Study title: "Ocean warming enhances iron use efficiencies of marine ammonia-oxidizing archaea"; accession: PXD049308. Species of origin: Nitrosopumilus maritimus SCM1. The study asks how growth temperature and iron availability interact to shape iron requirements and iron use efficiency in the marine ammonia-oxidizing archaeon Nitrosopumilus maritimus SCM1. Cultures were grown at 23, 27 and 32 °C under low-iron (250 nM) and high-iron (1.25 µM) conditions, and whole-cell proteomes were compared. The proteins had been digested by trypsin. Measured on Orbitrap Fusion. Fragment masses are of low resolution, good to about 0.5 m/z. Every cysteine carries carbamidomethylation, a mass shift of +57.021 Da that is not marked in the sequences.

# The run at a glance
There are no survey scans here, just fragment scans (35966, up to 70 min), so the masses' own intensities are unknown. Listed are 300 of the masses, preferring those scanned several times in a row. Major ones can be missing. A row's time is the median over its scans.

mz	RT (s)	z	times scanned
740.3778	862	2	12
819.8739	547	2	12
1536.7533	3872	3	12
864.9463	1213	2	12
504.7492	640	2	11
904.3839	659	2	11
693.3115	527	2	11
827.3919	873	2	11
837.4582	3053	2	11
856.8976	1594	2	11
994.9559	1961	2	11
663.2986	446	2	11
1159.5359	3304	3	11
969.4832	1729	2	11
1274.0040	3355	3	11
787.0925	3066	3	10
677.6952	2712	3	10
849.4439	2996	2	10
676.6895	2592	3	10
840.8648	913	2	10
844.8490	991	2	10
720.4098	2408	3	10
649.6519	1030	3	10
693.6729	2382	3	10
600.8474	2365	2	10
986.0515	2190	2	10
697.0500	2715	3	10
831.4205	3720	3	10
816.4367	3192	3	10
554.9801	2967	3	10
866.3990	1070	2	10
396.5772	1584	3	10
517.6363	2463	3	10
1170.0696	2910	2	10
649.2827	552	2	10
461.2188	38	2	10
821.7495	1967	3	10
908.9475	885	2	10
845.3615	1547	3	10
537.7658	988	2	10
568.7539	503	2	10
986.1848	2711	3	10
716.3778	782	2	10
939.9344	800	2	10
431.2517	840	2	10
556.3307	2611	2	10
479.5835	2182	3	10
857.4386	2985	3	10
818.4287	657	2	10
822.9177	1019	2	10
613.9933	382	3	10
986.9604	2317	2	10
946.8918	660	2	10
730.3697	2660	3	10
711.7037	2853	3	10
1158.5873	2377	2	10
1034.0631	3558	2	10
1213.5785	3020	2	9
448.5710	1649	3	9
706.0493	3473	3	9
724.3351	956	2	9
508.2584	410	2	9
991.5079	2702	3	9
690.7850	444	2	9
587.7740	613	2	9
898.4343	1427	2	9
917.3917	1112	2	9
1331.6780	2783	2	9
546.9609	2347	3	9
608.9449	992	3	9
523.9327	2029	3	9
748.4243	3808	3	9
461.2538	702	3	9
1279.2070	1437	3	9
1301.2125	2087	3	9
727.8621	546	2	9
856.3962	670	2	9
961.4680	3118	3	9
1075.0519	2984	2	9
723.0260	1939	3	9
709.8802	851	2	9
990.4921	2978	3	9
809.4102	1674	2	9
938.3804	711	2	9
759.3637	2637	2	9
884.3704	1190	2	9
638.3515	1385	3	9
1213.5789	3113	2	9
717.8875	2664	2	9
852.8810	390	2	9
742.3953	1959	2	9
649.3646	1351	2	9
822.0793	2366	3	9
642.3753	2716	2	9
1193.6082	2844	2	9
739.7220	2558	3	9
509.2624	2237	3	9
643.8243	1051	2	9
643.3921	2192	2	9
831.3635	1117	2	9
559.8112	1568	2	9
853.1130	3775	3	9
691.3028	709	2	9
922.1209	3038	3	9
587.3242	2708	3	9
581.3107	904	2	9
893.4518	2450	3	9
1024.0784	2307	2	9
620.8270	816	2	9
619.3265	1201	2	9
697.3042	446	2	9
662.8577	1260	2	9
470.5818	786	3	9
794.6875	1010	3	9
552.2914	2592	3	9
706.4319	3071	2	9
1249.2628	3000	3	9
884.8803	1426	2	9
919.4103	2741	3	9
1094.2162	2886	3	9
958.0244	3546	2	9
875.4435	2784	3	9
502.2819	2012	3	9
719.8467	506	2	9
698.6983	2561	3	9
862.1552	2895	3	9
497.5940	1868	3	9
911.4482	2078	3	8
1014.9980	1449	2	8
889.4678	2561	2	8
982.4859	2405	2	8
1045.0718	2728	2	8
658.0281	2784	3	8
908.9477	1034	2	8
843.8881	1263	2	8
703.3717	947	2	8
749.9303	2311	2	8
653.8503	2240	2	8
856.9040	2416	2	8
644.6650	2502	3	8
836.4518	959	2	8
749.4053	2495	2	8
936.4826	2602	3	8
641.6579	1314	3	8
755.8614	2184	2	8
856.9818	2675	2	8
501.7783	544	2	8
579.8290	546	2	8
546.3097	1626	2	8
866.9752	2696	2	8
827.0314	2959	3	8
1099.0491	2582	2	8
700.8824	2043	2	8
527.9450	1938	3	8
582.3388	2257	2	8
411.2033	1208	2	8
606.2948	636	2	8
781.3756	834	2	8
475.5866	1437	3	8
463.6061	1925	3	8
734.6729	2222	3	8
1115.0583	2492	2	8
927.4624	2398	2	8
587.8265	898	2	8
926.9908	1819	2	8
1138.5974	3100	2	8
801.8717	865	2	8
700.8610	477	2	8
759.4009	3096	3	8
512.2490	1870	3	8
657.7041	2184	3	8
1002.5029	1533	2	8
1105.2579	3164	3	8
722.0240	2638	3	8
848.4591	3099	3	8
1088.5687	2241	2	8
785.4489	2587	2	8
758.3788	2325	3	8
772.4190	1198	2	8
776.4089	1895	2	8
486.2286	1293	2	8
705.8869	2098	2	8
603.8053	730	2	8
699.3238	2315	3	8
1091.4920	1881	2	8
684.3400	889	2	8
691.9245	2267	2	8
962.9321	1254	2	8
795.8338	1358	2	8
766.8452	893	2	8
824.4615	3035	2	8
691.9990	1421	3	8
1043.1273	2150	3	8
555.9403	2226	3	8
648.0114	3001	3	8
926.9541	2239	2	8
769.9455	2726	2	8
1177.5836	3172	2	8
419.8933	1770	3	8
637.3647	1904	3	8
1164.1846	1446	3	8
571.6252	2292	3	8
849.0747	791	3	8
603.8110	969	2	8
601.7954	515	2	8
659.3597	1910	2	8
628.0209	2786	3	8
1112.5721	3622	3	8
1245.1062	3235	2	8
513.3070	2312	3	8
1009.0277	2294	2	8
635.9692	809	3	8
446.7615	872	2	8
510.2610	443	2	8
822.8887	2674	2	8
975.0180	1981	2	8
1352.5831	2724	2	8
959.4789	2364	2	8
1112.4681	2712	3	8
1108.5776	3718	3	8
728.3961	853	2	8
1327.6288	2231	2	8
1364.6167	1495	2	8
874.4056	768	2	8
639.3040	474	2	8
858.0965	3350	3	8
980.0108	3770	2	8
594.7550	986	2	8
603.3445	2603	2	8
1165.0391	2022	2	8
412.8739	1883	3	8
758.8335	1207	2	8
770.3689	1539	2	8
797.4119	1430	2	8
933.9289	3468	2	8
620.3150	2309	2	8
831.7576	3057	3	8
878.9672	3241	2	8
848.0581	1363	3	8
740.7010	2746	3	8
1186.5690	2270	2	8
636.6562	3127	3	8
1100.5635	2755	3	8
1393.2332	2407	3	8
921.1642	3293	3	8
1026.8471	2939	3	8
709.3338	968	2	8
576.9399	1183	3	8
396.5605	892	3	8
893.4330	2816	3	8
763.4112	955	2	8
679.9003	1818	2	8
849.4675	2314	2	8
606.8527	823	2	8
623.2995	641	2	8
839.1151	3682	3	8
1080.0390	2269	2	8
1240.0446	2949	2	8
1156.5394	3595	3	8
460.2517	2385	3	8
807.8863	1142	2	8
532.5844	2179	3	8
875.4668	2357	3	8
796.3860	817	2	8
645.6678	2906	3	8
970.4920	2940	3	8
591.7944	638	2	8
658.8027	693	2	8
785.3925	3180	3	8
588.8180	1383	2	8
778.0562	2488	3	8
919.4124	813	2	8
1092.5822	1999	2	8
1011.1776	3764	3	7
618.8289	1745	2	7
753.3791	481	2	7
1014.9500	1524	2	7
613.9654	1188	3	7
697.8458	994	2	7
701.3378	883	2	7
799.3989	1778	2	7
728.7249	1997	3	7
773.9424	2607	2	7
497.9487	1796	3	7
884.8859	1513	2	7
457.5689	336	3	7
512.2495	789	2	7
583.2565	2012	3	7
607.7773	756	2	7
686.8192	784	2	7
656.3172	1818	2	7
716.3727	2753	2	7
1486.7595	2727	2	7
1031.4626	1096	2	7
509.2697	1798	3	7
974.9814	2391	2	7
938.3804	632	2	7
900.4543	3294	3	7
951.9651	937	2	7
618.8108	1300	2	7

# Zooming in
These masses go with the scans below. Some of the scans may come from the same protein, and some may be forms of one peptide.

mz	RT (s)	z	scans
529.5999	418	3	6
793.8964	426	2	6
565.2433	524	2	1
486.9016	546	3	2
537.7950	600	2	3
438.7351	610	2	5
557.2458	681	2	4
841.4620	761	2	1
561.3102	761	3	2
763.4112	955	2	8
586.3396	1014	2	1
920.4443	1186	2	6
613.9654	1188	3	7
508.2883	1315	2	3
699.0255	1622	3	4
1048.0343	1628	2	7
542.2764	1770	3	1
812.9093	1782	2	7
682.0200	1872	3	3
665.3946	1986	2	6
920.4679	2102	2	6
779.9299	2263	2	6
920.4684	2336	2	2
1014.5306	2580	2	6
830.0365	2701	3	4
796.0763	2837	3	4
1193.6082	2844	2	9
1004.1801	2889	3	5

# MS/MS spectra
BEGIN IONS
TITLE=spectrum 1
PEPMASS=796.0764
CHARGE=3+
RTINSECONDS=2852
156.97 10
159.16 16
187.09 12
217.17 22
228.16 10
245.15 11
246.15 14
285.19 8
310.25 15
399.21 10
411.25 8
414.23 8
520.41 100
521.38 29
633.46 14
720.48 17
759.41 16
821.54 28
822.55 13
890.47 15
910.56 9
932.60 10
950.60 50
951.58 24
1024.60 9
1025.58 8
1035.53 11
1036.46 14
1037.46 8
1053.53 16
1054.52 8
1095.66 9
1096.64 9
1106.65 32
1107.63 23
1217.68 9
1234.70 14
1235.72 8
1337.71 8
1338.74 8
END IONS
Assignment: MLTALNDMYVQGVETSIPLYK, probability 99%
From: Carbamoyl-phosphate synthase L chain ATP-binding (Nmar_0273, A9A341)
Labelled peaks: {"y2": 310.25, "y4": 520.41, "y5": 633.46, "y6": 720.48, "y7": 821.54, "y7^2": 411.25, "y8": 950.60, "y10": 1106.65, "y11": 1234.70, "b2": 245.15, "b7": 759.41, "b8": 890.47, "b9": 1053.53, "b12": 1337.71, "y8-H2O": 932.60, "y11-NH3": 1217.68, "b2-NH3": 228.16, "b4-H2O": 399.21, "b9-H2O": 1035.53, "b9-NH3": 1036.46, "a2": 217.17, "y4 M+1": 521.38, "y7 M+1": 822.55, "y8 M+1": 951.58, "b9-NH3 M+1": 1037.46, "b9 M+1": 1054.52, "y10 M+1": 1107.63, "y11 M+1": 1235.72, "b12 M+1": 1338.74}

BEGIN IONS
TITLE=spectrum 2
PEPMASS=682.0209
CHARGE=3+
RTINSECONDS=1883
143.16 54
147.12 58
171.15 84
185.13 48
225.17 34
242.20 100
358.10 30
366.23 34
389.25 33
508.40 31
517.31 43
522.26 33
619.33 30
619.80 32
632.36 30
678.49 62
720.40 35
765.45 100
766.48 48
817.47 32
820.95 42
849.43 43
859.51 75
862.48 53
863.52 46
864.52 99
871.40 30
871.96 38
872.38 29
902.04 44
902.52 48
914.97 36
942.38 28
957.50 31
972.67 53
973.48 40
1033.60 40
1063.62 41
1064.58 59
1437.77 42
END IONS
Assignment: LQVEHPISEM[Oxidation]VSGLDFVK, probability 99%
From: Carbamoyl-phosphate synthase L chain ATP-binding (Nmar_0273, A9A341)
Labelled peaks: {"y1": 147.12, "y4": 508.40, "y6": 678.49, "y7": 765.45, "y8": 864.52, "y13": 1437.77, "y16^2": 902.04, "b2": 242.20, "b7": 817.47, "b9": 1033.60, "b9^2": 517.31, "b2-NH3": 225.17, "y7 M+1": 766.48}

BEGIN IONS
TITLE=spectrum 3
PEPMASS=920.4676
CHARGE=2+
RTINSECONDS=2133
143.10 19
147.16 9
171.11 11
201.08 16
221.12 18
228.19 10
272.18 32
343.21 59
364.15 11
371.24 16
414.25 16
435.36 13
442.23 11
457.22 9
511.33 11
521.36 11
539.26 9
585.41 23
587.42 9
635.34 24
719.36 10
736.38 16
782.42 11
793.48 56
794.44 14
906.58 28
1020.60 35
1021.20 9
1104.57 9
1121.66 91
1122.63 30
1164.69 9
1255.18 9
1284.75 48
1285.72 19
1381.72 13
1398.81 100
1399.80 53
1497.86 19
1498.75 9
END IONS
Assignment: AAEAVNYTNLGTAEFLR, probability 99%
From: Carbamoyl-phosphate synthase L chain ATP-binding (Nmar_0273, A9A341)
Labelled peaks: {"y3": 435.36, "y5": 635.34, "y6": 736.38, "y7": 793.48, "y8": 906.58, "y9": 1020.60, "y10": 1121.66, "y11": 1284.75, "y12": 1398.81, "y13": 1497.86, "b2": 143.10, "b3": 272.18, "b4": 343.21, "b5": 442.23, "b7": 719.36, "b11": 1104.57, "y12-NH3": 1381.72, "b6-NH3": 539.26, "a5": 414.25, "y7 M+1": 794.44, "y10 M+1": 1122.63, "y11 M+1": 1285.72, "y12 M+1": 1399.80, "y13 M+1": 1498.75}

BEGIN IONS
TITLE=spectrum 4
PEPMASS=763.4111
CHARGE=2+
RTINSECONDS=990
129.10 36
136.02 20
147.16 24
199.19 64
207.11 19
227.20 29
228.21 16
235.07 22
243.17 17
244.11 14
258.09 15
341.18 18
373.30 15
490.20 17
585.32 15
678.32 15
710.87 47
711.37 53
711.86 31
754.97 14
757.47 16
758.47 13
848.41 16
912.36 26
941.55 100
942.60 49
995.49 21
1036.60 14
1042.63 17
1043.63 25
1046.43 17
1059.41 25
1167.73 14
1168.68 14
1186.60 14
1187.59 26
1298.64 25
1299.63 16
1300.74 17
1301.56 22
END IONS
Assignment: LIEQTPSPVVDEAK, probability 90%
From: Carbamoyl-phosphate synthase L chain ATP-binding (Nmar_0273, A9A341)
Labelled peaks: {"y1": 147.16, "y7": 757.47, "y9": 941.55, "y10": 1042.63, "b2": 227.20, "b5": 585.32, "y1-H2O": 129.10, "b8-H2O": 848.41, "a2": 199.19, "a10": 1036.60, "y9 M+1": 942.60}

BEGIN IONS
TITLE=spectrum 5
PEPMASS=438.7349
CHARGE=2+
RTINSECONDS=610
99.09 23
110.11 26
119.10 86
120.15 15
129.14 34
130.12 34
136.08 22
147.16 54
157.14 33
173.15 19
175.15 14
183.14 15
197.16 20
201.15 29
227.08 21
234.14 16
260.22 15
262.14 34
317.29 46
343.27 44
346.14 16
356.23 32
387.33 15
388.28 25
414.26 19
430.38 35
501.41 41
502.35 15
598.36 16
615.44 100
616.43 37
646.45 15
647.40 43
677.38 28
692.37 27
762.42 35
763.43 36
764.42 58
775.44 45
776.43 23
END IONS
Assignment: TCNALGIK, probability 99%
From: Carbamoyl-phosphate synthase L chain ATP-binding (Nmar_0273, A9A341)
Labelled peaks: {"y1": 147.16, "y2": 260.22, "y3": 317.29, "y4": 430.38, "y5": 501.41, "y6": 615.44, "y7": 775.44, "y7^2": 388.28, "b2": 262.14, "y1-H2O": 129.14, "y6-NH3": 598.36, "a2": 234.14, "y5 M+1": 502.35, "y6 M+1": 616.43, "y7 M+1": 776.43}

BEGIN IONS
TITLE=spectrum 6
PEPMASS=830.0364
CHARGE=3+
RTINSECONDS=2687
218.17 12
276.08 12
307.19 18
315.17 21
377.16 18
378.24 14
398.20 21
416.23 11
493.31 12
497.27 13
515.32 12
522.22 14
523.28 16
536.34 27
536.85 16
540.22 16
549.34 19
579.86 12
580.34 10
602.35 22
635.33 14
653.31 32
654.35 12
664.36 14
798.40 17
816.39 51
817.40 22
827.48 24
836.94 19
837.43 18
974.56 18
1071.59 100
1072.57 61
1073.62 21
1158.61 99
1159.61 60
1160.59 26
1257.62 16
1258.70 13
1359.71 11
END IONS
Assignment: CDTYLYPGCTVSPFYDSLMAK, probability 99%
From: Carbamoyl-phosphate synthase L chain ATP-binding (Nmar_0273, A9A341)
Labelled peaks: {"y2": 218.17, "y5": 549.34, "y6": 664.36, "y7": 827.48, "y8": 974.56, "y9": 1071.59, "y9^2": 536.34, "y10": 1158.61, "y10^2": 579.86, "y11": 1257.62, "y15^2": 836.94, "b2": 276.08, "b3": 377.16, "b4": 540.22, "b5": 653.31, "b6": 816.39, "b4-H2O": 522.22, "b5-H2O": 635.33, "b6-H2O": 798.40, "b5 M+1": 654.35, "b6 M+1": 817.40, "y9 M+1": 1072.57, "y10 M+1": 1159.61, "y11 M+1": 1258.70}

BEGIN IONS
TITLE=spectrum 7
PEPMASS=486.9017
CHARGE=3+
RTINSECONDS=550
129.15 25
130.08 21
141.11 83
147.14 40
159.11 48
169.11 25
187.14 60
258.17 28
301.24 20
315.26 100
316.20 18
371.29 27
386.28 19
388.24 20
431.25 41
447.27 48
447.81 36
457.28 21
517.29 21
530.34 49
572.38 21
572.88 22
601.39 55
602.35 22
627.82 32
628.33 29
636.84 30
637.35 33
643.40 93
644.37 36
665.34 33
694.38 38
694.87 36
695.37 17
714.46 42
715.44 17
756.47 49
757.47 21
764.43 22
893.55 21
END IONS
Assignment: ADESYHIGEAAPAK, probability 99%
From: Carbamoyl-phosphate synthase L chain ATP-binding (Nmar_0273, A9A341)
Labelled peaks: {"y1": 147.14, "y3": 315.26, "y4": 386.28, "y5": 457.28, "y7": 643.40, "y8": 756.47, "y9": 893.55, "y9^2": 447.27, "y11^2": 572.38, "y12^2": 636.84, "y13^2": 694.38, "b2": 187.14, "y1-H2O": 129.15, "b2-H2O": 169.11, "a2": 159.11, "y7 M+1": 644.37, "y8 M+1": 757.47}

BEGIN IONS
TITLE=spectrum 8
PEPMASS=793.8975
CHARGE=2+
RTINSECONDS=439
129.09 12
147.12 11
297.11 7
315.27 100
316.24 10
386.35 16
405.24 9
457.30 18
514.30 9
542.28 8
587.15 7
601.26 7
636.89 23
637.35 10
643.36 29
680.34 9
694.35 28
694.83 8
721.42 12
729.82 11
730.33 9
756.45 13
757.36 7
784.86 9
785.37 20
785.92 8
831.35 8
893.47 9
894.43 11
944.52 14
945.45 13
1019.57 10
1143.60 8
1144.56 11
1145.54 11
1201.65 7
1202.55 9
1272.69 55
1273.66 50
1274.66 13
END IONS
Against scan 7, the neutral mass is about 128.10 Da heavier. Shared peaks include scan 7's y1, y4, y5, y7, y8, y9 and y13^2.
Assignment: KADESYHIGEAAPAK, probability 99%
From: Carbamoyl-phosphate synthase L chain ATP-binding (Nmar_0273, A9A341)
Labelled peaks: {"y1": 147.12, "y4": 386.35, "y5": 457.30, "y7": 643.36, "y8": 756.45, "y9": 893.47, "y11": 1143.60, "y12": 1272.69, "y13^2": 694.83, "y14^2": 729.82, "b6": 694.35, "b7": 831.35, "b8": 944.52, "b11": 1201.65, "b11^2": 601.26, "y1-H2O": 129.09, "b5-NH3": 514.30, "y3 or b3": 315.27, "y12^2 or b12^2": 636.89, "p-H2O^2": 784.86, "y8 M+1": 757.36, "y12 M+1": 1273.66}

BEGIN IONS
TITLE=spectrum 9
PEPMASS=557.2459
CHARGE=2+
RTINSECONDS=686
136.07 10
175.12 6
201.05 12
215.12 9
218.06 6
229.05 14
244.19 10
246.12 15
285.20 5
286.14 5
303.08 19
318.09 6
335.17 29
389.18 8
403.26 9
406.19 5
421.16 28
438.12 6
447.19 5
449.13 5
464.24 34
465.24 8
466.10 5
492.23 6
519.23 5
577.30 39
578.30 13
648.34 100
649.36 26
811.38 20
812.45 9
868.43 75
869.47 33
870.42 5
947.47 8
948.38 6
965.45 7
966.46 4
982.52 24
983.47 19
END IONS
Assignment: MNGYAIECR, probability 99%
From: Carbamoyl-phosphate synthase L chain ATP-binding (Nmar_0273, A9A341)
Labelled peaks: {"y1": 175.12, "y2": 335.17, "y3": 464.24, "y4": 577.30, "y5": 648.34, "y6": 811.38, "y6^2": 406.19, "y7": 868.43, "y8": 982.52, "b2": 246.12, "b3": 303.08, "y2-NH3": 318.09, "y3-NH3": 447.19, "y8-NH3": 965.45, "b2-NH3": 229.05, "b3-H2O": 285.20, "b3-NH3": 286.14, "b4-NH3": 449.13, "b5-H2O": 519.23, "a2": 218.06, "a4": 438.12, "immonium Y": 136.07, "y3 M+1": 465.24, "y4 M+1": 578.30, "y5 M+1": 649.36, "y6 M+1": 812.45, "y7 M+1": 869.47, "y8-NH3 M+1": 966.46, "y8 M+1": 983.47}

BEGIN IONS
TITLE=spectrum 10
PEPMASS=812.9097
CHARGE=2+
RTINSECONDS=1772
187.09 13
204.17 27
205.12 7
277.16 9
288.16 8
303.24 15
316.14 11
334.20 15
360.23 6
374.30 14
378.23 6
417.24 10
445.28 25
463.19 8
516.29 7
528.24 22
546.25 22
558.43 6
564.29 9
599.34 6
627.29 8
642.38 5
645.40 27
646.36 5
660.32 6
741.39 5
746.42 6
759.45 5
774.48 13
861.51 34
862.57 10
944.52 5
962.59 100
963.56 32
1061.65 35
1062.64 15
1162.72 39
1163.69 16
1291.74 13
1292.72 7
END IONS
Assignment: EGFETVTSESIAAVGK, probability 99%
From: Carbamoyl-phosphate synthase L chain ATP-binding (Nmar_0273, A9A341)
Labelled peaks: {"y2": 204.17, "y3": 303.24, "y4": 374.30, "y5": 445.28, "y6": 558.43, "y7": 645.40, "y8": 774.48, "y9": 861.51, "y10": 962.59, "y11": 1061.65, "y12": 1162.72, "y13": 1291.74, "b2": 187.09, "b3": 334.20, "b4": 463.19, "b5": 564.29, "y10-H2O": 944.52, "b3-H2O": 316.14, "b5-H2O": 546.25, "b7-H2O": 746.42, "y9 M+1": 862.57, "y10 M+1": 963.56, "y11 M+1": 1062.64, "y12 M+1": 1163.69, "y13 M+1": 1292.72}

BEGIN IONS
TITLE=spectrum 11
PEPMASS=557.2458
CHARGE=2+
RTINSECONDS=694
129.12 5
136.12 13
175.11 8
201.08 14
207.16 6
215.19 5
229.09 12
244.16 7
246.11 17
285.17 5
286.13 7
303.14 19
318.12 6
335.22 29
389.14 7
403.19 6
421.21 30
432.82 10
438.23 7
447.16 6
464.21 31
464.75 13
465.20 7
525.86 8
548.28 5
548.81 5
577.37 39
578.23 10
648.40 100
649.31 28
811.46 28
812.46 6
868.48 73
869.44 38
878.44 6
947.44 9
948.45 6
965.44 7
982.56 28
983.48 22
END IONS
The same precursor as scan 9 and at about the same time. The peaks in common include scan 9's y1, y2, y3, y4, y5, y6, y7 and y8.
Assignment: MNGYAIECR, probability 99%
From: Carbamoyl-phosphate synthase L chain ATP-binding (Nmar_0273, A9A341)
Labelled peaks: {"y1": 175.11, "y2": 335.22, "y3": 464.21, "y4": 577.37, "y5": 648.40, "y6": 811.46, "y7": 868.48, "y8": 982.56, "b2": 246.11, "b3": 303.14, "y2-NH3": 318.12, "y3-NH3": 447.16, "y8-NH3": 965.44, "b2-NH3": 229.09, "b3-H2O": 285.17, "b3-NH3": 286.13, "a4": 438.23, "p-H2O^2": 548.28, "immonium Y": 136.12, "y4 M+1": 578.23, "y5 M+1": 649.31, "y6 M+1": 812.46, "y7 M+1": 869.44, "y8 M+1": 983.48}

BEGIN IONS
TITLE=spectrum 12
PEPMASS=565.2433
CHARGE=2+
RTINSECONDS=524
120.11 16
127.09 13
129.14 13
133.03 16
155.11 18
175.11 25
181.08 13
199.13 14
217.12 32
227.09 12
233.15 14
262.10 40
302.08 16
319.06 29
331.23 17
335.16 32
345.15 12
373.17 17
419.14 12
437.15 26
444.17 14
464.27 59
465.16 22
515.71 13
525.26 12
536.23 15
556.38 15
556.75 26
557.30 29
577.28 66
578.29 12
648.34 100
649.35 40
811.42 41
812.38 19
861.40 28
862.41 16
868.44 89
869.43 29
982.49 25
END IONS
Relative to scan 9, this peptide measures about 15.99 Da heavier. Shared peaks include that scan's y1, y2, y3, y4, y5, y6, y7 and y8. Moved by the same mass: that scan's b2 to 262.10, b3 to 319.06.
Assignment: M[Oxidation]NGYAIECR, probability 99%
From: Carbamoyl-phosphate synthase L chain ATP-binding (Nmar_0273, A9A341)
Labelled peaks: {"y1": 175.11, "y2": 335.16, "y3": 464.27, "y4": 577.28, "y5": 648.34, "y6": 811.42, "y7": 868.44, "y8": 982.49, "b2": 262.10, "b3": 319.06, "b3-NH3": 302.08, "b5-NH3": 536.23, "a1": 120.11, "a5": 525.26, "p-H2O^2": 556.38, "y4 M+1": 578.29, "y5 M+1": 649.35, "y6 M+1": 812.38, "y7 M+1": 869.43}

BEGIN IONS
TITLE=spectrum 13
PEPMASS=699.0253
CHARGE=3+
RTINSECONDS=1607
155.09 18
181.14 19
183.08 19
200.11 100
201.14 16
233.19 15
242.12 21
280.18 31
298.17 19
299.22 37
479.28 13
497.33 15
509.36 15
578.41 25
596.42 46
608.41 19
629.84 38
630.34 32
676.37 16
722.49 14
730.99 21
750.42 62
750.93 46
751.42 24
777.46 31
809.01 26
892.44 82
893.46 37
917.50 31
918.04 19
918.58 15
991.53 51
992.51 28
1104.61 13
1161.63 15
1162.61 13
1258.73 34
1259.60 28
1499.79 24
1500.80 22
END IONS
Assignment: AQVPTVPGSPGLVDTAEEAEK, probability 99%
From: Carbamoyl-phosphate synthase L chain ATP-binding (Nmar_0273, A9A341)
Labelled peaks: {"y6": 676.37, "y7": 777.46, "y8": 892.44, "y9": 991.53, "y11": 1161.63, "y12": 1258.73, "y12^2": 629.84, "y15": 1499.79, "b2": 200.11, "b3": 299.22, "b5": 497.33, "b6": 596.42, "b2-NH3": 183.08, "b5-H2O": 479.28, "b6-H2O": 578.41, "a8": 722.49, "b8 or y15^2": 750.42, "y10 or b12": 1104.61, "y8 M+1": 893.46, "y9 M+1": 992.51, "y11 M+1": 1162.61, "y12 M+1": 1259.60, "y15 M+1": 1500.80}

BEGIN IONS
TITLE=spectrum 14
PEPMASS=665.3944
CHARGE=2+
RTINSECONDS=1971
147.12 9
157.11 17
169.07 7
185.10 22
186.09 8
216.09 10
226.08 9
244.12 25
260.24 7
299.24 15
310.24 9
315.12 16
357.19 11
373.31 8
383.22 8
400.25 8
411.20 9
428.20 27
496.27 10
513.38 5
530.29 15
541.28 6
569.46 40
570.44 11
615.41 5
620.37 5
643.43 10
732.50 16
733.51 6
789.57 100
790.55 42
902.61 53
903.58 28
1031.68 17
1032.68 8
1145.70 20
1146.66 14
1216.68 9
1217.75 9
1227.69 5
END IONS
Assignment: IANEIGYPVLLK, probability 99%
From: Carbamoyl-phosphate synthase L chain ATP-binding (Nmar_0273, A9A341)
Labelled peaks: {"y1": 147.12, "y2": 260.24, "y3": 373.31, "y5": 569.46, "y6": 732.50, "y7": 789.57, "y8": 902.61, "y9": 1031.68, "y10": 1145.70, "y11": 1216.68, "b2": 185.10, "b3": 299.24, "b4": 428.20, "b5": 541.28, "b4-NH3": 411.20, "a2": 157.11, "a4": 400.25, "a5": 513.38, "y5 M+1": 570.44, "y7 M+1": 790.55, "y8 M+1": 903.58, "y9 M+1": 1032.68, "y10 M+1": 1146.66}

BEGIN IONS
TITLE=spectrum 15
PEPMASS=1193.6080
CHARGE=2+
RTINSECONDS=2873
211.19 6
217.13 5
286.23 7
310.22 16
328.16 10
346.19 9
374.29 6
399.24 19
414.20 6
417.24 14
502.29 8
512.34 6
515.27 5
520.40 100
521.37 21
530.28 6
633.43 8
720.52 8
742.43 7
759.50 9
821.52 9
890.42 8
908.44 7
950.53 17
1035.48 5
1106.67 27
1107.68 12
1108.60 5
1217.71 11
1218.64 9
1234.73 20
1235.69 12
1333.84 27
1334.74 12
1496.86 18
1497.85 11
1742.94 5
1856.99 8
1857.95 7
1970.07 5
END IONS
Same neutral mass as scan 1, in a different charge state and at about the same time. Shared peaks include that scan's y2, y4, y5, y6, y7, y8, y10 and y11.
Assignment: MLTALNDMYVQGVETSIPLYK, probability 99%
From: Carbamoyl-phosphate synthase L chain ATP-binding (Nmar_0273, A9A341)
Labelled peaks: {"y2": 310.22, "y4": 520.40, "y5": 633.43, "y6": 720.52, "y7": 821.52, "y8": 950.53, "y10": 1106.67, "y11": 1234.73, "y12": 1333.84, "y13": 1496.86, "y15": 1742.94, "y16": 1856.99, "y17": 1970.07, "b3": 346.19, "b4": 417.24, "b5": 530.28, "b7": 759.50, "b8": 890.42, "y11-NH3": 1217.71, "b3-H2O": 328.16, "b4-H2O": 399.24, "b5-H2O": 512.34, "b7-NH3": 742.43, "b9-H2O": 1035.48, "a2": 217.13, "a5 or y4-H2O": 502.29, "y4 M+1": 521.37, "y10 M+1": 1107.68, "y11-NH3 M+1": 1218.64, "y11 M+1": 1235.69, "y12 M+1": 1334.74, "y13 M+1": 1497.85, "y16 M+1": 1857.95}

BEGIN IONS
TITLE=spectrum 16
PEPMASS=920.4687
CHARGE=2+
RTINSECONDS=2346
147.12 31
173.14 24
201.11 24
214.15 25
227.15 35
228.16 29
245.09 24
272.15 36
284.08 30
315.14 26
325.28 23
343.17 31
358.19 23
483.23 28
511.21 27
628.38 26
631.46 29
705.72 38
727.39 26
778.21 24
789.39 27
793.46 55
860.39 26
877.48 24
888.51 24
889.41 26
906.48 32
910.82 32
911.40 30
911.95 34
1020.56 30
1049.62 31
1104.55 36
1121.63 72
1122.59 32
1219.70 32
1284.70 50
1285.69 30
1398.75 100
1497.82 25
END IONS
The same precursor as scan 3, but 4 min later. Recurring here: that scan's b11, y7, y8, y9, y10, y11, y12 and y13.
Assignment: AAEAVNYTNLGTAEFLR, probability 99%
From: Carbamoyl-phosphate synthase L chain ATP-binding (Nmar_0273, A9A341)
Labelled peaks: {"y7": 793.46, "y8": 906.48, "y9": 1020.56, "y9^2": 511.21, "y10": 1121.63, "y11": 1284.70, "y12": 1398.75, "y13": 1497.82, "b3": 272.15, "b4": 343.17, "b11": 1104.55, "y8-H2O": 888.51, "y8-NH3": 889.41, "b4-H2O": 325.28, "a4": 315.14, "p-H2O^2": 911.95, "y10 M+1": 1122.59, "y11 M+1": 1285.69}

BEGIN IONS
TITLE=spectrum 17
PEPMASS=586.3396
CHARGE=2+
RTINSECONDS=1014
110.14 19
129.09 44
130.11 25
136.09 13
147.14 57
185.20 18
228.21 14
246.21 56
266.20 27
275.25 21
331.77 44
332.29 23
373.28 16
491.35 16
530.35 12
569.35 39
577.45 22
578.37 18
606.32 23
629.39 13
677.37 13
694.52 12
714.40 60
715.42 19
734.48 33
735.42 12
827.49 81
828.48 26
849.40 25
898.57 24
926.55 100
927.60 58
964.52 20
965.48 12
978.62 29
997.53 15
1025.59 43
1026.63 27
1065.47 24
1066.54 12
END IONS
Assignment: REEIGELVVK, probability 90%
From: Carbamoyl-phosphate synthase L chain ATP-binding (Nmar_0273, A9A341)
Labelled peaks: {"y1": 147.14, "y2": 246.21, "b6": 714.40, "b7": 827.49, "b8": 926.55, "b9": 1025.59, "y2-H2O": 228.21, "a1": 129.09, "a8": 898.57, "y9-H2O or a9": 997.53, "p-H2O^2": 577.45, "b6 M+1": 715.42, "b7 M+1": 828.48, "b8 M+1": 927.60, "b9 M+1": 1026.63}

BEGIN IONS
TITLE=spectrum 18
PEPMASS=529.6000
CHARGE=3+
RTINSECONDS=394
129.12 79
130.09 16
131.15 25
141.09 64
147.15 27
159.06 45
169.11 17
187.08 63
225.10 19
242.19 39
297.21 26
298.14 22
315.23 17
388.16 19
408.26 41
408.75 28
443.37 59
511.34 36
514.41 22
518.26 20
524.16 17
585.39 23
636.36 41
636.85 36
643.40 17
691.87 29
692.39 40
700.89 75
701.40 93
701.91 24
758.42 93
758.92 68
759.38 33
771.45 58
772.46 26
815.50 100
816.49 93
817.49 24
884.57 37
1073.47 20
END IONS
Assignment: unidentified

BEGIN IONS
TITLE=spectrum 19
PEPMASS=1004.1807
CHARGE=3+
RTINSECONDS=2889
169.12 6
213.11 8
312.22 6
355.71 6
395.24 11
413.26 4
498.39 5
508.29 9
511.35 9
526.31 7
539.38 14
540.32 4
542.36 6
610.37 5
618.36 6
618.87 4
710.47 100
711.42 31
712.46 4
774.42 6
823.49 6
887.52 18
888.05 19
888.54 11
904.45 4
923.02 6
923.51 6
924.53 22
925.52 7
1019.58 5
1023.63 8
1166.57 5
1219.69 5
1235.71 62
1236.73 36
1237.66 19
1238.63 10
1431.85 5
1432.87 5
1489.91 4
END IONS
Assignment: INAEDTFLDFAPSTGPVPDVTIPAGPNVR, probability 90%
From: Carbamoyl-phosphate synthase L chain ATP-binding (Nmar_0273, A9A341)
Labelled peaks: {"y5": 542.36, "y7": 710.47, "y7^2": 355.71, "y8": 823.49, "y9": 924.53, "y10": 1023.63, "y12": 1235.71, "y12^2": 618.36, "y14": 1431.85, "y18^2": 887.52, "y19^2": 923.02, "b8": 904.45, "b9": 1019.58, "b10": 1166.57, "b5-NH3": 526.31, "b7-NH3": 774.42, "b11-H2O": 1219.69, "y7 M+1": 711.42, "y9 M+1": 925.52, "y12 M+1": 1236.73, "y14 M+1": 1432.87}

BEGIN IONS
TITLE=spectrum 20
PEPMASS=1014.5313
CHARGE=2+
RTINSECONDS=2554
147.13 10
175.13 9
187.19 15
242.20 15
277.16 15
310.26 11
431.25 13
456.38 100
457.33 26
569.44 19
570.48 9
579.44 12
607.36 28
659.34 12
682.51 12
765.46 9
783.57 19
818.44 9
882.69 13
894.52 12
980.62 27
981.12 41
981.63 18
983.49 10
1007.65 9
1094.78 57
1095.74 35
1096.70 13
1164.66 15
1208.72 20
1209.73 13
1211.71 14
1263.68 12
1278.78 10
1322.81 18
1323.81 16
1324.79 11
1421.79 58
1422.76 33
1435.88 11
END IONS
Against scan 2, the neutral mass is about 15.99 Da lighter. Recurring here: scan 2's b2, y1 and y7. Moved by the same mass: that scan's y13 to 1421.79.
Assignment: LQVEHPISEMVSGLDFVK, probability 90%
From: Carbamoyl-phosphate synthase L chain ATP-binding (Nmar_0273, A9A341)
Labelled peaks: {"y1": 147.13, "y7": 765.46, "y11": 1211.71, "y13": 1421.79, "b2": 242.20, "b5": 607.36, "b10": 1164.66, "b11": 1263.68, "b15^2": 818.44, "a5": 579.44, "y13 M+1": 1422.76}

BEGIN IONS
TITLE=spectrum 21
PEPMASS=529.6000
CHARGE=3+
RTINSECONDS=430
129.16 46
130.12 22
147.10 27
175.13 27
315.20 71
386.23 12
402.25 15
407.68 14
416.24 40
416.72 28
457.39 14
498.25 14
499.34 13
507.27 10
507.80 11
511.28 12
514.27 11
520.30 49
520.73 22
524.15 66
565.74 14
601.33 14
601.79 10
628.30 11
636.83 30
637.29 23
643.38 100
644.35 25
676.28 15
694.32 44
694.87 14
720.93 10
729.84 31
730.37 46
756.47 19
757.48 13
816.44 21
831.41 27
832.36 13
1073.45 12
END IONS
The same neutral mass as scan 8, in a different charge state and at about the same time. Shared peaks include scan 8's b7, b11^2, y1, y4, y5, y7, y8 and y14^2.
Assignment: KADESYHIGEAAPAK, probability 99%
From: Carbamoyl-phosphate synthase L chain ATP-binding (Nmar_0273, A9A341)
Labelled peaks: {"y1": 147.10, "y4": 386.23, "y5": 457.39, "y7": 643.38, "y8": 756.47, "y14^2": 729.84, "b7": 831.41, "b7^2": 416.24, "b10^2": 565.74, "b11^2": 601.33, "y1-H2O": 129.16, "b5-NH3": 514.27, "y3 or b3": 315.20, "y12^2 or b12^2": 636.83, "b6-H2O or b13-H2O^2": 676.28, "b6 or y13^2": 694.32, "b14^2 or y14-H2O^2": 720.93, "y7 M+1": 644.35, "b7 M+1": 832.36}

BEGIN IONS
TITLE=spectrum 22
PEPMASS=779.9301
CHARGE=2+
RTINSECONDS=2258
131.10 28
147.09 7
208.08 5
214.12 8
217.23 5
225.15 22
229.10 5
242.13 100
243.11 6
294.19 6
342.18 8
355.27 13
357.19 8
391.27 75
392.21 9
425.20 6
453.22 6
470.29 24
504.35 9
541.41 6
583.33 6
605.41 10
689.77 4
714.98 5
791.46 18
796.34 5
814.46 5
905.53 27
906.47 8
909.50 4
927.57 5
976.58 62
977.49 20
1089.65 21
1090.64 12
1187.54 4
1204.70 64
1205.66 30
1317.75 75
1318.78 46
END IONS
Assignment: LQIDIANGETLPFK, probability 99%
From: Carbamoyl-phosphate synthase L chain ATP-binding (Nmar_0273, A9A341)
Labelled peaks: {"y1": 147.09, "y2": 294.19, "y3": 391.27, "y4": 504.35, "y5": 605.41, "y7": 791.46, "y8": 905.53, "y9": 976.58, "y10": 1089.65, "y11": 1204.70, "y12": 1317.75, "b2": 242.13, "b3": 355.27, "b4": 470.29, "b5": 583.33, "y11-NH3": 1187.54, "b2-NH3": 225.15, "b4-NH3": 453.22, "a2": 214.12, "y3 M+1": 392.21, "y8 M+1": 906.47, "y9 M+1": 977.49, "y10 M+1": 1090.64, "y11 M+1": 1205.66, "y12 M+1": 1318.78}

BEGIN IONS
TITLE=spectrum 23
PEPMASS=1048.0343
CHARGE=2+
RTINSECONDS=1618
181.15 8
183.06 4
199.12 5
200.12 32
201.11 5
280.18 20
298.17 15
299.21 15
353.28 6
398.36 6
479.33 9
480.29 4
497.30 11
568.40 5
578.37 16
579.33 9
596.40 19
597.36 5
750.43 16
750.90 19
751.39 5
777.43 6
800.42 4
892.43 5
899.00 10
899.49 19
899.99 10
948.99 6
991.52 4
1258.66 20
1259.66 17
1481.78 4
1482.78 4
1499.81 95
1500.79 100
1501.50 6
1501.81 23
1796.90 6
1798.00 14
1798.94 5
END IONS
The same neutral mass as scan 13, at another charge and at about the same time. The peaks in common include scan 13's b2, b3, b5, b6, y7, y8, y12 and y15.
Assignment: AQVPTVPGSPGLVDTAEEAEK, probability 90%
From: Carbamoyl-phosphate synthase L chain ATP-binding (Nmar_0273, A9A341)
Labelled peaks: {"y7": 777.43, "y8": 892.43, "y12": 1258.66, "y15": 1499.81, "y18": 1796.90, "y18^2": 899.00, "b2": 200.12, "b3": 299.21, "b5": 497.30, "b6": 596.40, "b8": 750.43, "y15-H2O": 1481.78, "b2-NH3": 183.06, "b5-H2O": 479.33, "b6-H2O": 578.37, "a6": 568.40, "b6 M+1": 597.36, "y12 M+1": 1259.66, "y15 M+1": 1500.79}

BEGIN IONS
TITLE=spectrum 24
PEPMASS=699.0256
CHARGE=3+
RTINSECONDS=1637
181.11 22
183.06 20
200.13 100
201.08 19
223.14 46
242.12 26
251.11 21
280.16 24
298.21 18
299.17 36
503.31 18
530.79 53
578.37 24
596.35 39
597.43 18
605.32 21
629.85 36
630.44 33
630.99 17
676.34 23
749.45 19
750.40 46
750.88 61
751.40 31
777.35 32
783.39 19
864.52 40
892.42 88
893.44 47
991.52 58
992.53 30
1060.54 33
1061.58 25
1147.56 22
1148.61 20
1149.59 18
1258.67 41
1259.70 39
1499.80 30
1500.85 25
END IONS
The same precursor as scan 13. The peaks in common include scan 13's b6, y6, y7, y8, y9, y12, y12^2 and y15.
Assignment: AQVPTVPGSPGLVDTAEEAEK, probability 99%
From: Carbamoyl-phosphate synthase L chain ATP-binding (Nmar_0273, A9A341)
Labelled peaks: {"y5": 605.32, "y6": 676.34, "y7": 777.35, "y8": 892.42, "y9": 991.52, "y12": 1258.67, "y12^2": 629.85, "y15": 1499.80, "b2": 200.13, "b3": 299.17, "b6": 596.35, "b2-NH3": 183.06, "b6-H2O": 578.37, "b8 or y15^2": 750.40, "b6 M+1": 597.43, "y8 M+1": 893.44, "y9 M+1": 992.53, "y12 M+1": 1259.70, "y15 M+1": 1500.85}

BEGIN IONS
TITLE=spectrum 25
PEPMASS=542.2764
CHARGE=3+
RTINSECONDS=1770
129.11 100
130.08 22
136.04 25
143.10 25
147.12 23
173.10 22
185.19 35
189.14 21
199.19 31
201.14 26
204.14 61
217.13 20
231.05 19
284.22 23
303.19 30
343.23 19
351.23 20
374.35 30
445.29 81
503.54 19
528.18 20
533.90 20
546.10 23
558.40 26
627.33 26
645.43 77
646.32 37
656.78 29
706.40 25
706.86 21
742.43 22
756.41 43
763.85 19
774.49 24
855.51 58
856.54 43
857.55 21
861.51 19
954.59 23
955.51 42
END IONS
The same neutral mass as scan 10, in a different charge state and at about the same time. Shared peaks include scan 10's y2, y3, y4, y5, y6, y7, y8 and y9.
Assignment: EGFETVTSESIAAVGK, probability 99%
From: Carbamoyl-phosphate synthase L chain ATP-binding (Nmar_0273, A9A341)
Labelled peaks: {"y1": 147.12, "y2": 204.14, "y3": 303.19, "y4": 374.35, "y5": 445.29, "y6": 558.40, "y7": 645.43, "y8": 774.49, "y9": 861.51, "y1-H2O": 129.11, "y7-H2O": 627.33}

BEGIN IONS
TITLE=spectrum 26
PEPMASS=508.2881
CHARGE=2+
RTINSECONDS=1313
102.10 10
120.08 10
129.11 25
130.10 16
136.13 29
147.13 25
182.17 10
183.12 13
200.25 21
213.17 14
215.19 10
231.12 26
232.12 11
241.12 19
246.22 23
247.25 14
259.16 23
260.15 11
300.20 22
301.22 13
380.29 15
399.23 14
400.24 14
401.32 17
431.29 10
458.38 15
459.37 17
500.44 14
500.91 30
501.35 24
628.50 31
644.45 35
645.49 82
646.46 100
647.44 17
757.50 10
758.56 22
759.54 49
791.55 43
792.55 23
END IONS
Assignment: EEIGELVVK, probability 99%
From: Carbamoyl-phosphate synthase L chain ATP-binding (Nmar_0273, A9A341)
Labelled peaks: {"y1": 147.13, "y2": 246.22, "y4": 458.38, "y6": 644.45, "y7": 757.50, "b2": 259.16, "y1-H2O": 129.11, "b2-H2O": 241.12, "a1": 102.10, "a2": 231.12}

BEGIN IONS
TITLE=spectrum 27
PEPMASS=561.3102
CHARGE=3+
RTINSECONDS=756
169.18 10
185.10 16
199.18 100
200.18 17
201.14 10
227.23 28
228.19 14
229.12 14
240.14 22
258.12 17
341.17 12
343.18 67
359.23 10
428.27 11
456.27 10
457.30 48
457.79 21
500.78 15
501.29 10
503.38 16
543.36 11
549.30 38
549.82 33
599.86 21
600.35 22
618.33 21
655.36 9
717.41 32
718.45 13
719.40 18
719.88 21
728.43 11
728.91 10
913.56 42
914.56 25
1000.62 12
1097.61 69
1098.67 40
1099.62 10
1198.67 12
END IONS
Relative to scan 4, the neutral mass is about 156.10 Da heavier. The peaks in common include that scan's b2. Moved by the same mass: that scan's y7 to 913.56 (y8 here), y9 to 1097.61 (y10 here), y10 to 1198.67 (y11 here).
Assignment: LIEQTPSPVVDEAKR, probability 99%
From: Carbamoyl-phosphate synthase L chain ATP-binding (Nmar_0273, A9A341)
Labelled peaks: {"y4": 503.38, "y5": 618.33, "y6": 717.41, "y6^2": 359.23, "y8": 913.56, "y8^2": 457.30, "y9": 1000.62, "y9^2": 500.78, "y10": 1097.61, "y10^2": 549.30, "y11": 1198.67, "y11^2": 599.86, "y13^2": 728.43, "b2": 227.23, "y13-H2O^2": 719.40, "a2": 199.18, "a4": 456.27, "y6 M+1": 718.45, "y8 M+1": 914.56, "y10 M+1": 1098.67}

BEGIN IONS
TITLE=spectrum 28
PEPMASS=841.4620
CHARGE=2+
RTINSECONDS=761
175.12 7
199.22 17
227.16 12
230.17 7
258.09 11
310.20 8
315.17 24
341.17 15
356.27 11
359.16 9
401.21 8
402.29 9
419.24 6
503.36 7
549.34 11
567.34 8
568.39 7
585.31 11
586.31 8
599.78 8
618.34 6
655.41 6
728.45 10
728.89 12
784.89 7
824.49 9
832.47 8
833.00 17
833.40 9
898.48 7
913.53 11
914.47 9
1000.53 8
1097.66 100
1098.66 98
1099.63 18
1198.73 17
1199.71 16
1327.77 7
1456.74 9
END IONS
Same neutral mass as scan 27, in a different charge state and at about the same time. Recurring here: scan 27's y5, y8, y9, y10, y10^2, y11, y11^2 and y13^2.
Assignment: LIEQTPSPVVDEAKR, probability 99%
From: Carbamoyl-phosphate synthase L chain ATP-binding (Nmar_0273, A9A341)
Labelled peaks: {"y1": 175.12, "y4": 503.36, "y5": 618.34, "y8": 913.53, "y9": 1000.53, "y10": 1097.66, "y10^2": 549.34, "y11": 1198.73, "y11^2": 599.78, "y13^2": 728.45, "y14^2": 784.89, "b2": 227.16, "b3": 356.27, "b5": 585.31, "b5-H2O": 567.34, "a2": 199.22, "p-H2O^2": 832.47, "y11 M+1": 1199.71}

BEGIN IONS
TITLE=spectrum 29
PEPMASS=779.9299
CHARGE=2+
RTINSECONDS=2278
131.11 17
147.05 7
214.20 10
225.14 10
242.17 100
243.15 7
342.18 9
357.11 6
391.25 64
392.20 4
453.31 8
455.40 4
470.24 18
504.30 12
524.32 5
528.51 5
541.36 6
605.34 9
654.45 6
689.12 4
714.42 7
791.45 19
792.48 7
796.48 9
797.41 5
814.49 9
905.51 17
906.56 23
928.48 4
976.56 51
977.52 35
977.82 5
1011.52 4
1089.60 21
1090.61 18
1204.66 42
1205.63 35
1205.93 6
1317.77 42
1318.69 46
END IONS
The same precursor as scan 22 and at about the same time. Shared peaks include scan 22's y4, y5, y7, y8, y9, y10, y11 and y12.
Assignment: LQIDIANGETLPFK, probability 99%
From: Carbamoyl-phosphate synthase L chain ATP-binding (Nmar_0273, A9A341)
Labelled peaks: {"y1": 147.05, "y3": 391.25, "y4": 504.30, "y5": 605.34, "y7": 791.45, "y8": 905.51, "y9": 976.56, "y10": 1089.60, "y11": 1204.66, "y12": 1317.77, "b2": 242.17, "b4": 470.24, "b6": 654.45, "y13-H2O^2": 714.42, "b2-NH3": 225.14, "a2": 214.20, "y3 M+1": 392.20, "y7 M+1": 792.48, "y9 M+1": 977.52, "y10 M+1": 1090.61, "y11 M+1": 1205.63}

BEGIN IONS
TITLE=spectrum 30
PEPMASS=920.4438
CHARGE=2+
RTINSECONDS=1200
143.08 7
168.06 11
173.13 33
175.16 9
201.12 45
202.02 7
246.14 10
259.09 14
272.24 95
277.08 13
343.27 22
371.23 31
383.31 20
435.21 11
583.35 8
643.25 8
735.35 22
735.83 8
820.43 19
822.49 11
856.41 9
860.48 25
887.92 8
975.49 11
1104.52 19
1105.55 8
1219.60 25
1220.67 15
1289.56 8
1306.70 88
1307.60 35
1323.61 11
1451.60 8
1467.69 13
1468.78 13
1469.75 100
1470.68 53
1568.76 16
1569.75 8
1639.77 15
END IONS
Assignment: TVAVYSDEDYNSLHVK, probability 99%
From: Carbamoyl-phosphate synthase L chain ATP-binding (Nmar_0273, A9A341)
Labelled peaks: {"y2": 246.14, "y3": 383.31, "y5": 583.35, "y7": 860.48, "y8": 975.49, "y9": 1104.52, "y10": 1219.60, "y11": 1306.70, "y12": 1469.75, "y12^2": 735.35, "y13": 1568.76, "y14": 1639.77, "y14^2": 820.43, "b2": 201.12, "b3": 272.24, "b4": 371.23, "y11-NH3": 1289.56, "y12-H2O": 1451.60, "a2": 173.13, "a4": 343.27, "y9 M+1": 1105.55, "y10 M+1": 1220.67, "y11 M+1": 1307.60, "y12 M+1": 1470.68, "y13 M+1": 1569.75}

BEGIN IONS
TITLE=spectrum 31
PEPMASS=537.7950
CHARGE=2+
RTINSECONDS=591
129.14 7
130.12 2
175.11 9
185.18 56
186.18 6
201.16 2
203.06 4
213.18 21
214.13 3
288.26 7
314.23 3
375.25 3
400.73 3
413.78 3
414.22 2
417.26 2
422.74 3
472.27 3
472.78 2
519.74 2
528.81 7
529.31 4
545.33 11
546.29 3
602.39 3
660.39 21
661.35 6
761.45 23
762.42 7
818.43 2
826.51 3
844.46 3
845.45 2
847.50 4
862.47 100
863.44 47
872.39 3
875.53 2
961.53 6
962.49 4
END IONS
Assignment: LVTTDQELR, probability 99%
From: Carbamoyl-phosphate synthase L chain ATP-binding (Nmar_0273, A9A341)
Labelled peaks: {"y1": 175.11, "y2": 288.26, "y3": 417.26, "y4": 545.33, "y5": 660.39, "y6": 761.45, "y7": 862.47, "y8": 961.53, "b2": 213.18, "b3": 314.23, "y7-H2O": 844.46, "a2": 185.18, "p-H2O^2": 528.81, "y4 M+1": 546.29, "y5 M+1": 661.35, "y6 M+1": 762.42, "y7 M+1": 863.44, "y8 M+1": 962.49}

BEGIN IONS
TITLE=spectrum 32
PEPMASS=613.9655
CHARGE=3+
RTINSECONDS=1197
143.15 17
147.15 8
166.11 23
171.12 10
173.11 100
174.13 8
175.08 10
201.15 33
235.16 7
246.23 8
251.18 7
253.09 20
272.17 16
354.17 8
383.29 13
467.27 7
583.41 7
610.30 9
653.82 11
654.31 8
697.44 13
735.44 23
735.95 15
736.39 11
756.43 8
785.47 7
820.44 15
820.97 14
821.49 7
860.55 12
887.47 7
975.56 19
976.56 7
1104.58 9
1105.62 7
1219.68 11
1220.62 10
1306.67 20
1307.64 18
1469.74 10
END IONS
The same neutral mass as scan 30, in a different charge state and at about the same time. Shared peaks include that scan's y7, y8, y9, y10, y11, y12, y12^2 and y14^2.
Assignment: TVAVYSDEDYNSLHVK, probability 99%
From: Carbamoyl-phosphate synthase L chain ATP-binding (Nmar_0273, A9A341)
Labelled peaks: {"y1": 147.15, "y2": 246.23, "y3": 383.29, "y5": 583.41, "y6": 697.44, "y7": 860.55, "y8": 975.56, "y9": 1104.58, "y10": 1219.68, "y10^2": 610.30, "y11": 1306.67, "y11^2": 653.82, "y12": 1469.74, "y12^2": 735.44, "y14^2": 820.44, "b2": 201.15, "b3": 272.17, "a2": 173.11, "y8 M+1": 976.56, "y9 M+1": 1105.62, "y10 M+1": 1220.62, "y11 M+1": 1307.64}

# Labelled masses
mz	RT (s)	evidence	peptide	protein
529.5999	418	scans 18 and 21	KADESYHIGEAAPAK	Carbamoyl-phosphate synthase L chain ATP-binding (A9A341)
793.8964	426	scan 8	KADESYHIGEAAPAK	Carbamoyl-phosphate synthase L chain ATP-binding (A9A341)
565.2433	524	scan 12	M[Oxidation]NGYAIECR	Carbamoyl-phosphate synthase L chain ATP-binding (A9A341)
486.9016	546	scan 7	ADESYHIGEAAPAK	Carbamoyl-phosphate synthase L chain ATP-binding (A9A341)
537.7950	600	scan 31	LVTTDQELR	Carbamoyl-phosphate synthase L chain ATP-binding (A9A341)
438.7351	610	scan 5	TCNALGIK	Carbamoyl-phosphate synthase L chain ATP-binding (A9A341)
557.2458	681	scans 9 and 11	MNGYAIECR	Carbamoyl-phosphate synthase L chain ATP-binding (A9A341)
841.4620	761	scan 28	LIEQTPSPVVDEAKR	Carbamoyl-phosphate synthase L chain ATP-binding (A9A341)
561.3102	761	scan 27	LIEQTPSPVVDEAKR	Carbamoyl-phosphate synthase L chain ATP-binding (A9A341)
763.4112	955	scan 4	LIEQTPSPVVDEAK	Carbamoyl-phosphate synthase L chain ATP-binding (A9A341)
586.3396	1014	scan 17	REEIGELVVK	Carbamoyl-phosphate synthase L chain ATP-binding (A9A341)
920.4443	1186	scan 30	TVAVYSDEDYNSLHVK	Carbamoyl-phosphate synthase L chain ATP-binding (A9A341)
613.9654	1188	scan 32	TVAVYSDEDYNSLHVK	Carbamoyl-phosphate synthase L chain ATP-binding (A9A341)
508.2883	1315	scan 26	EEIGELVVK	Carbamoyl-phosphate synthase L chain ATP-binding (A9A341)
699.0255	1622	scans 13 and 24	AQVPTVPGSPGLVDTAEEAEK	Carbamoyl-phosphate synthase L chain ATP-binding (A9A341)
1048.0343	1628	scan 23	AQVPTVPGSPGLVDTAEEAEK	Carbamoyl-phosphate synthase L chain ATP-binding (A9A341)
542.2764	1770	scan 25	EGFETVTSESIAAVGK	Carbamoyl-phosphate synthase L chain ATP-binding (A9A341)
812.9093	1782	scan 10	EGFETVTSESIAAVGK	Carbamoyl-phosphate synthase L chain ATP-binding (A9A341)
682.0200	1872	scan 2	LQVEHPISEM[Oxidation]VSGLDFVK	Carbamoyl-phosphate synthase L chain ATP-binding (A9A341)
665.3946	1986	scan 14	IANEIGYPVLLK	Carbamoyl-phosphate synthase L chain ATP-binding (A9A341)
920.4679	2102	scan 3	AAEAVNYTNLGTAEFLR	Carbamoyl-phosphate synthase L chain ATP-binding (A9A341)
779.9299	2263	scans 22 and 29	LQIDIANGETLPFK	Carbamoyl-phosphate synthase L chain ATP-binding (A9A341)
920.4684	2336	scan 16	AAEAVNYTNLGTAEFLR	Carbamoyl-phosphate synthase L chain ATP-binding (A9A341)
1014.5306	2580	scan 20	LQVEHPISEMVSGLDFVK	Carbamoyl-phosphate synthase L chain ATP-binding (A9A341)
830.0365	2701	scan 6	CDTYLYPGCTVSPFYDSLMAK	Carbamoyl-phosphate synthase L chain ATP-binding (A9A341)
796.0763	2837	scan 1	MLTALNDMYVQGVETSIPLYK	Carbamoyl-phosphate synthase L chain ATP-binding (A9A341)
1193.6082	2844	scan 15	MLTALNDMYVQGVETSIPLYK	Carbamoyl-phosphate synthase L chain ATP-binding (A9A341)
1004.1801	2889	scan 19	INAEDTFLDFAPSTGPVPDVTIPAGPNVR	Carbamoyl-phosphate synthase L chain ATP-binding (A9A341)

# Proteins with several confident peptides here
- Scans 1, 2, 3, 4, 5, 6, 7, 8, 9, 10, 11, 12, 13, 14, 15, 16, 17, 19, 20, 21, 22, 23, 24, 25, 26, 27, 28, 29, 30, 31 and 32: 19 peptides of Carbamoyl-phosphate synthase L chain ATP-binding (Nmar_0273, A9A341). These scans cover residues 20-58, 126-158, 170-194, 238-278, 293-324, 330-388 and 403-423 of its 495 residues.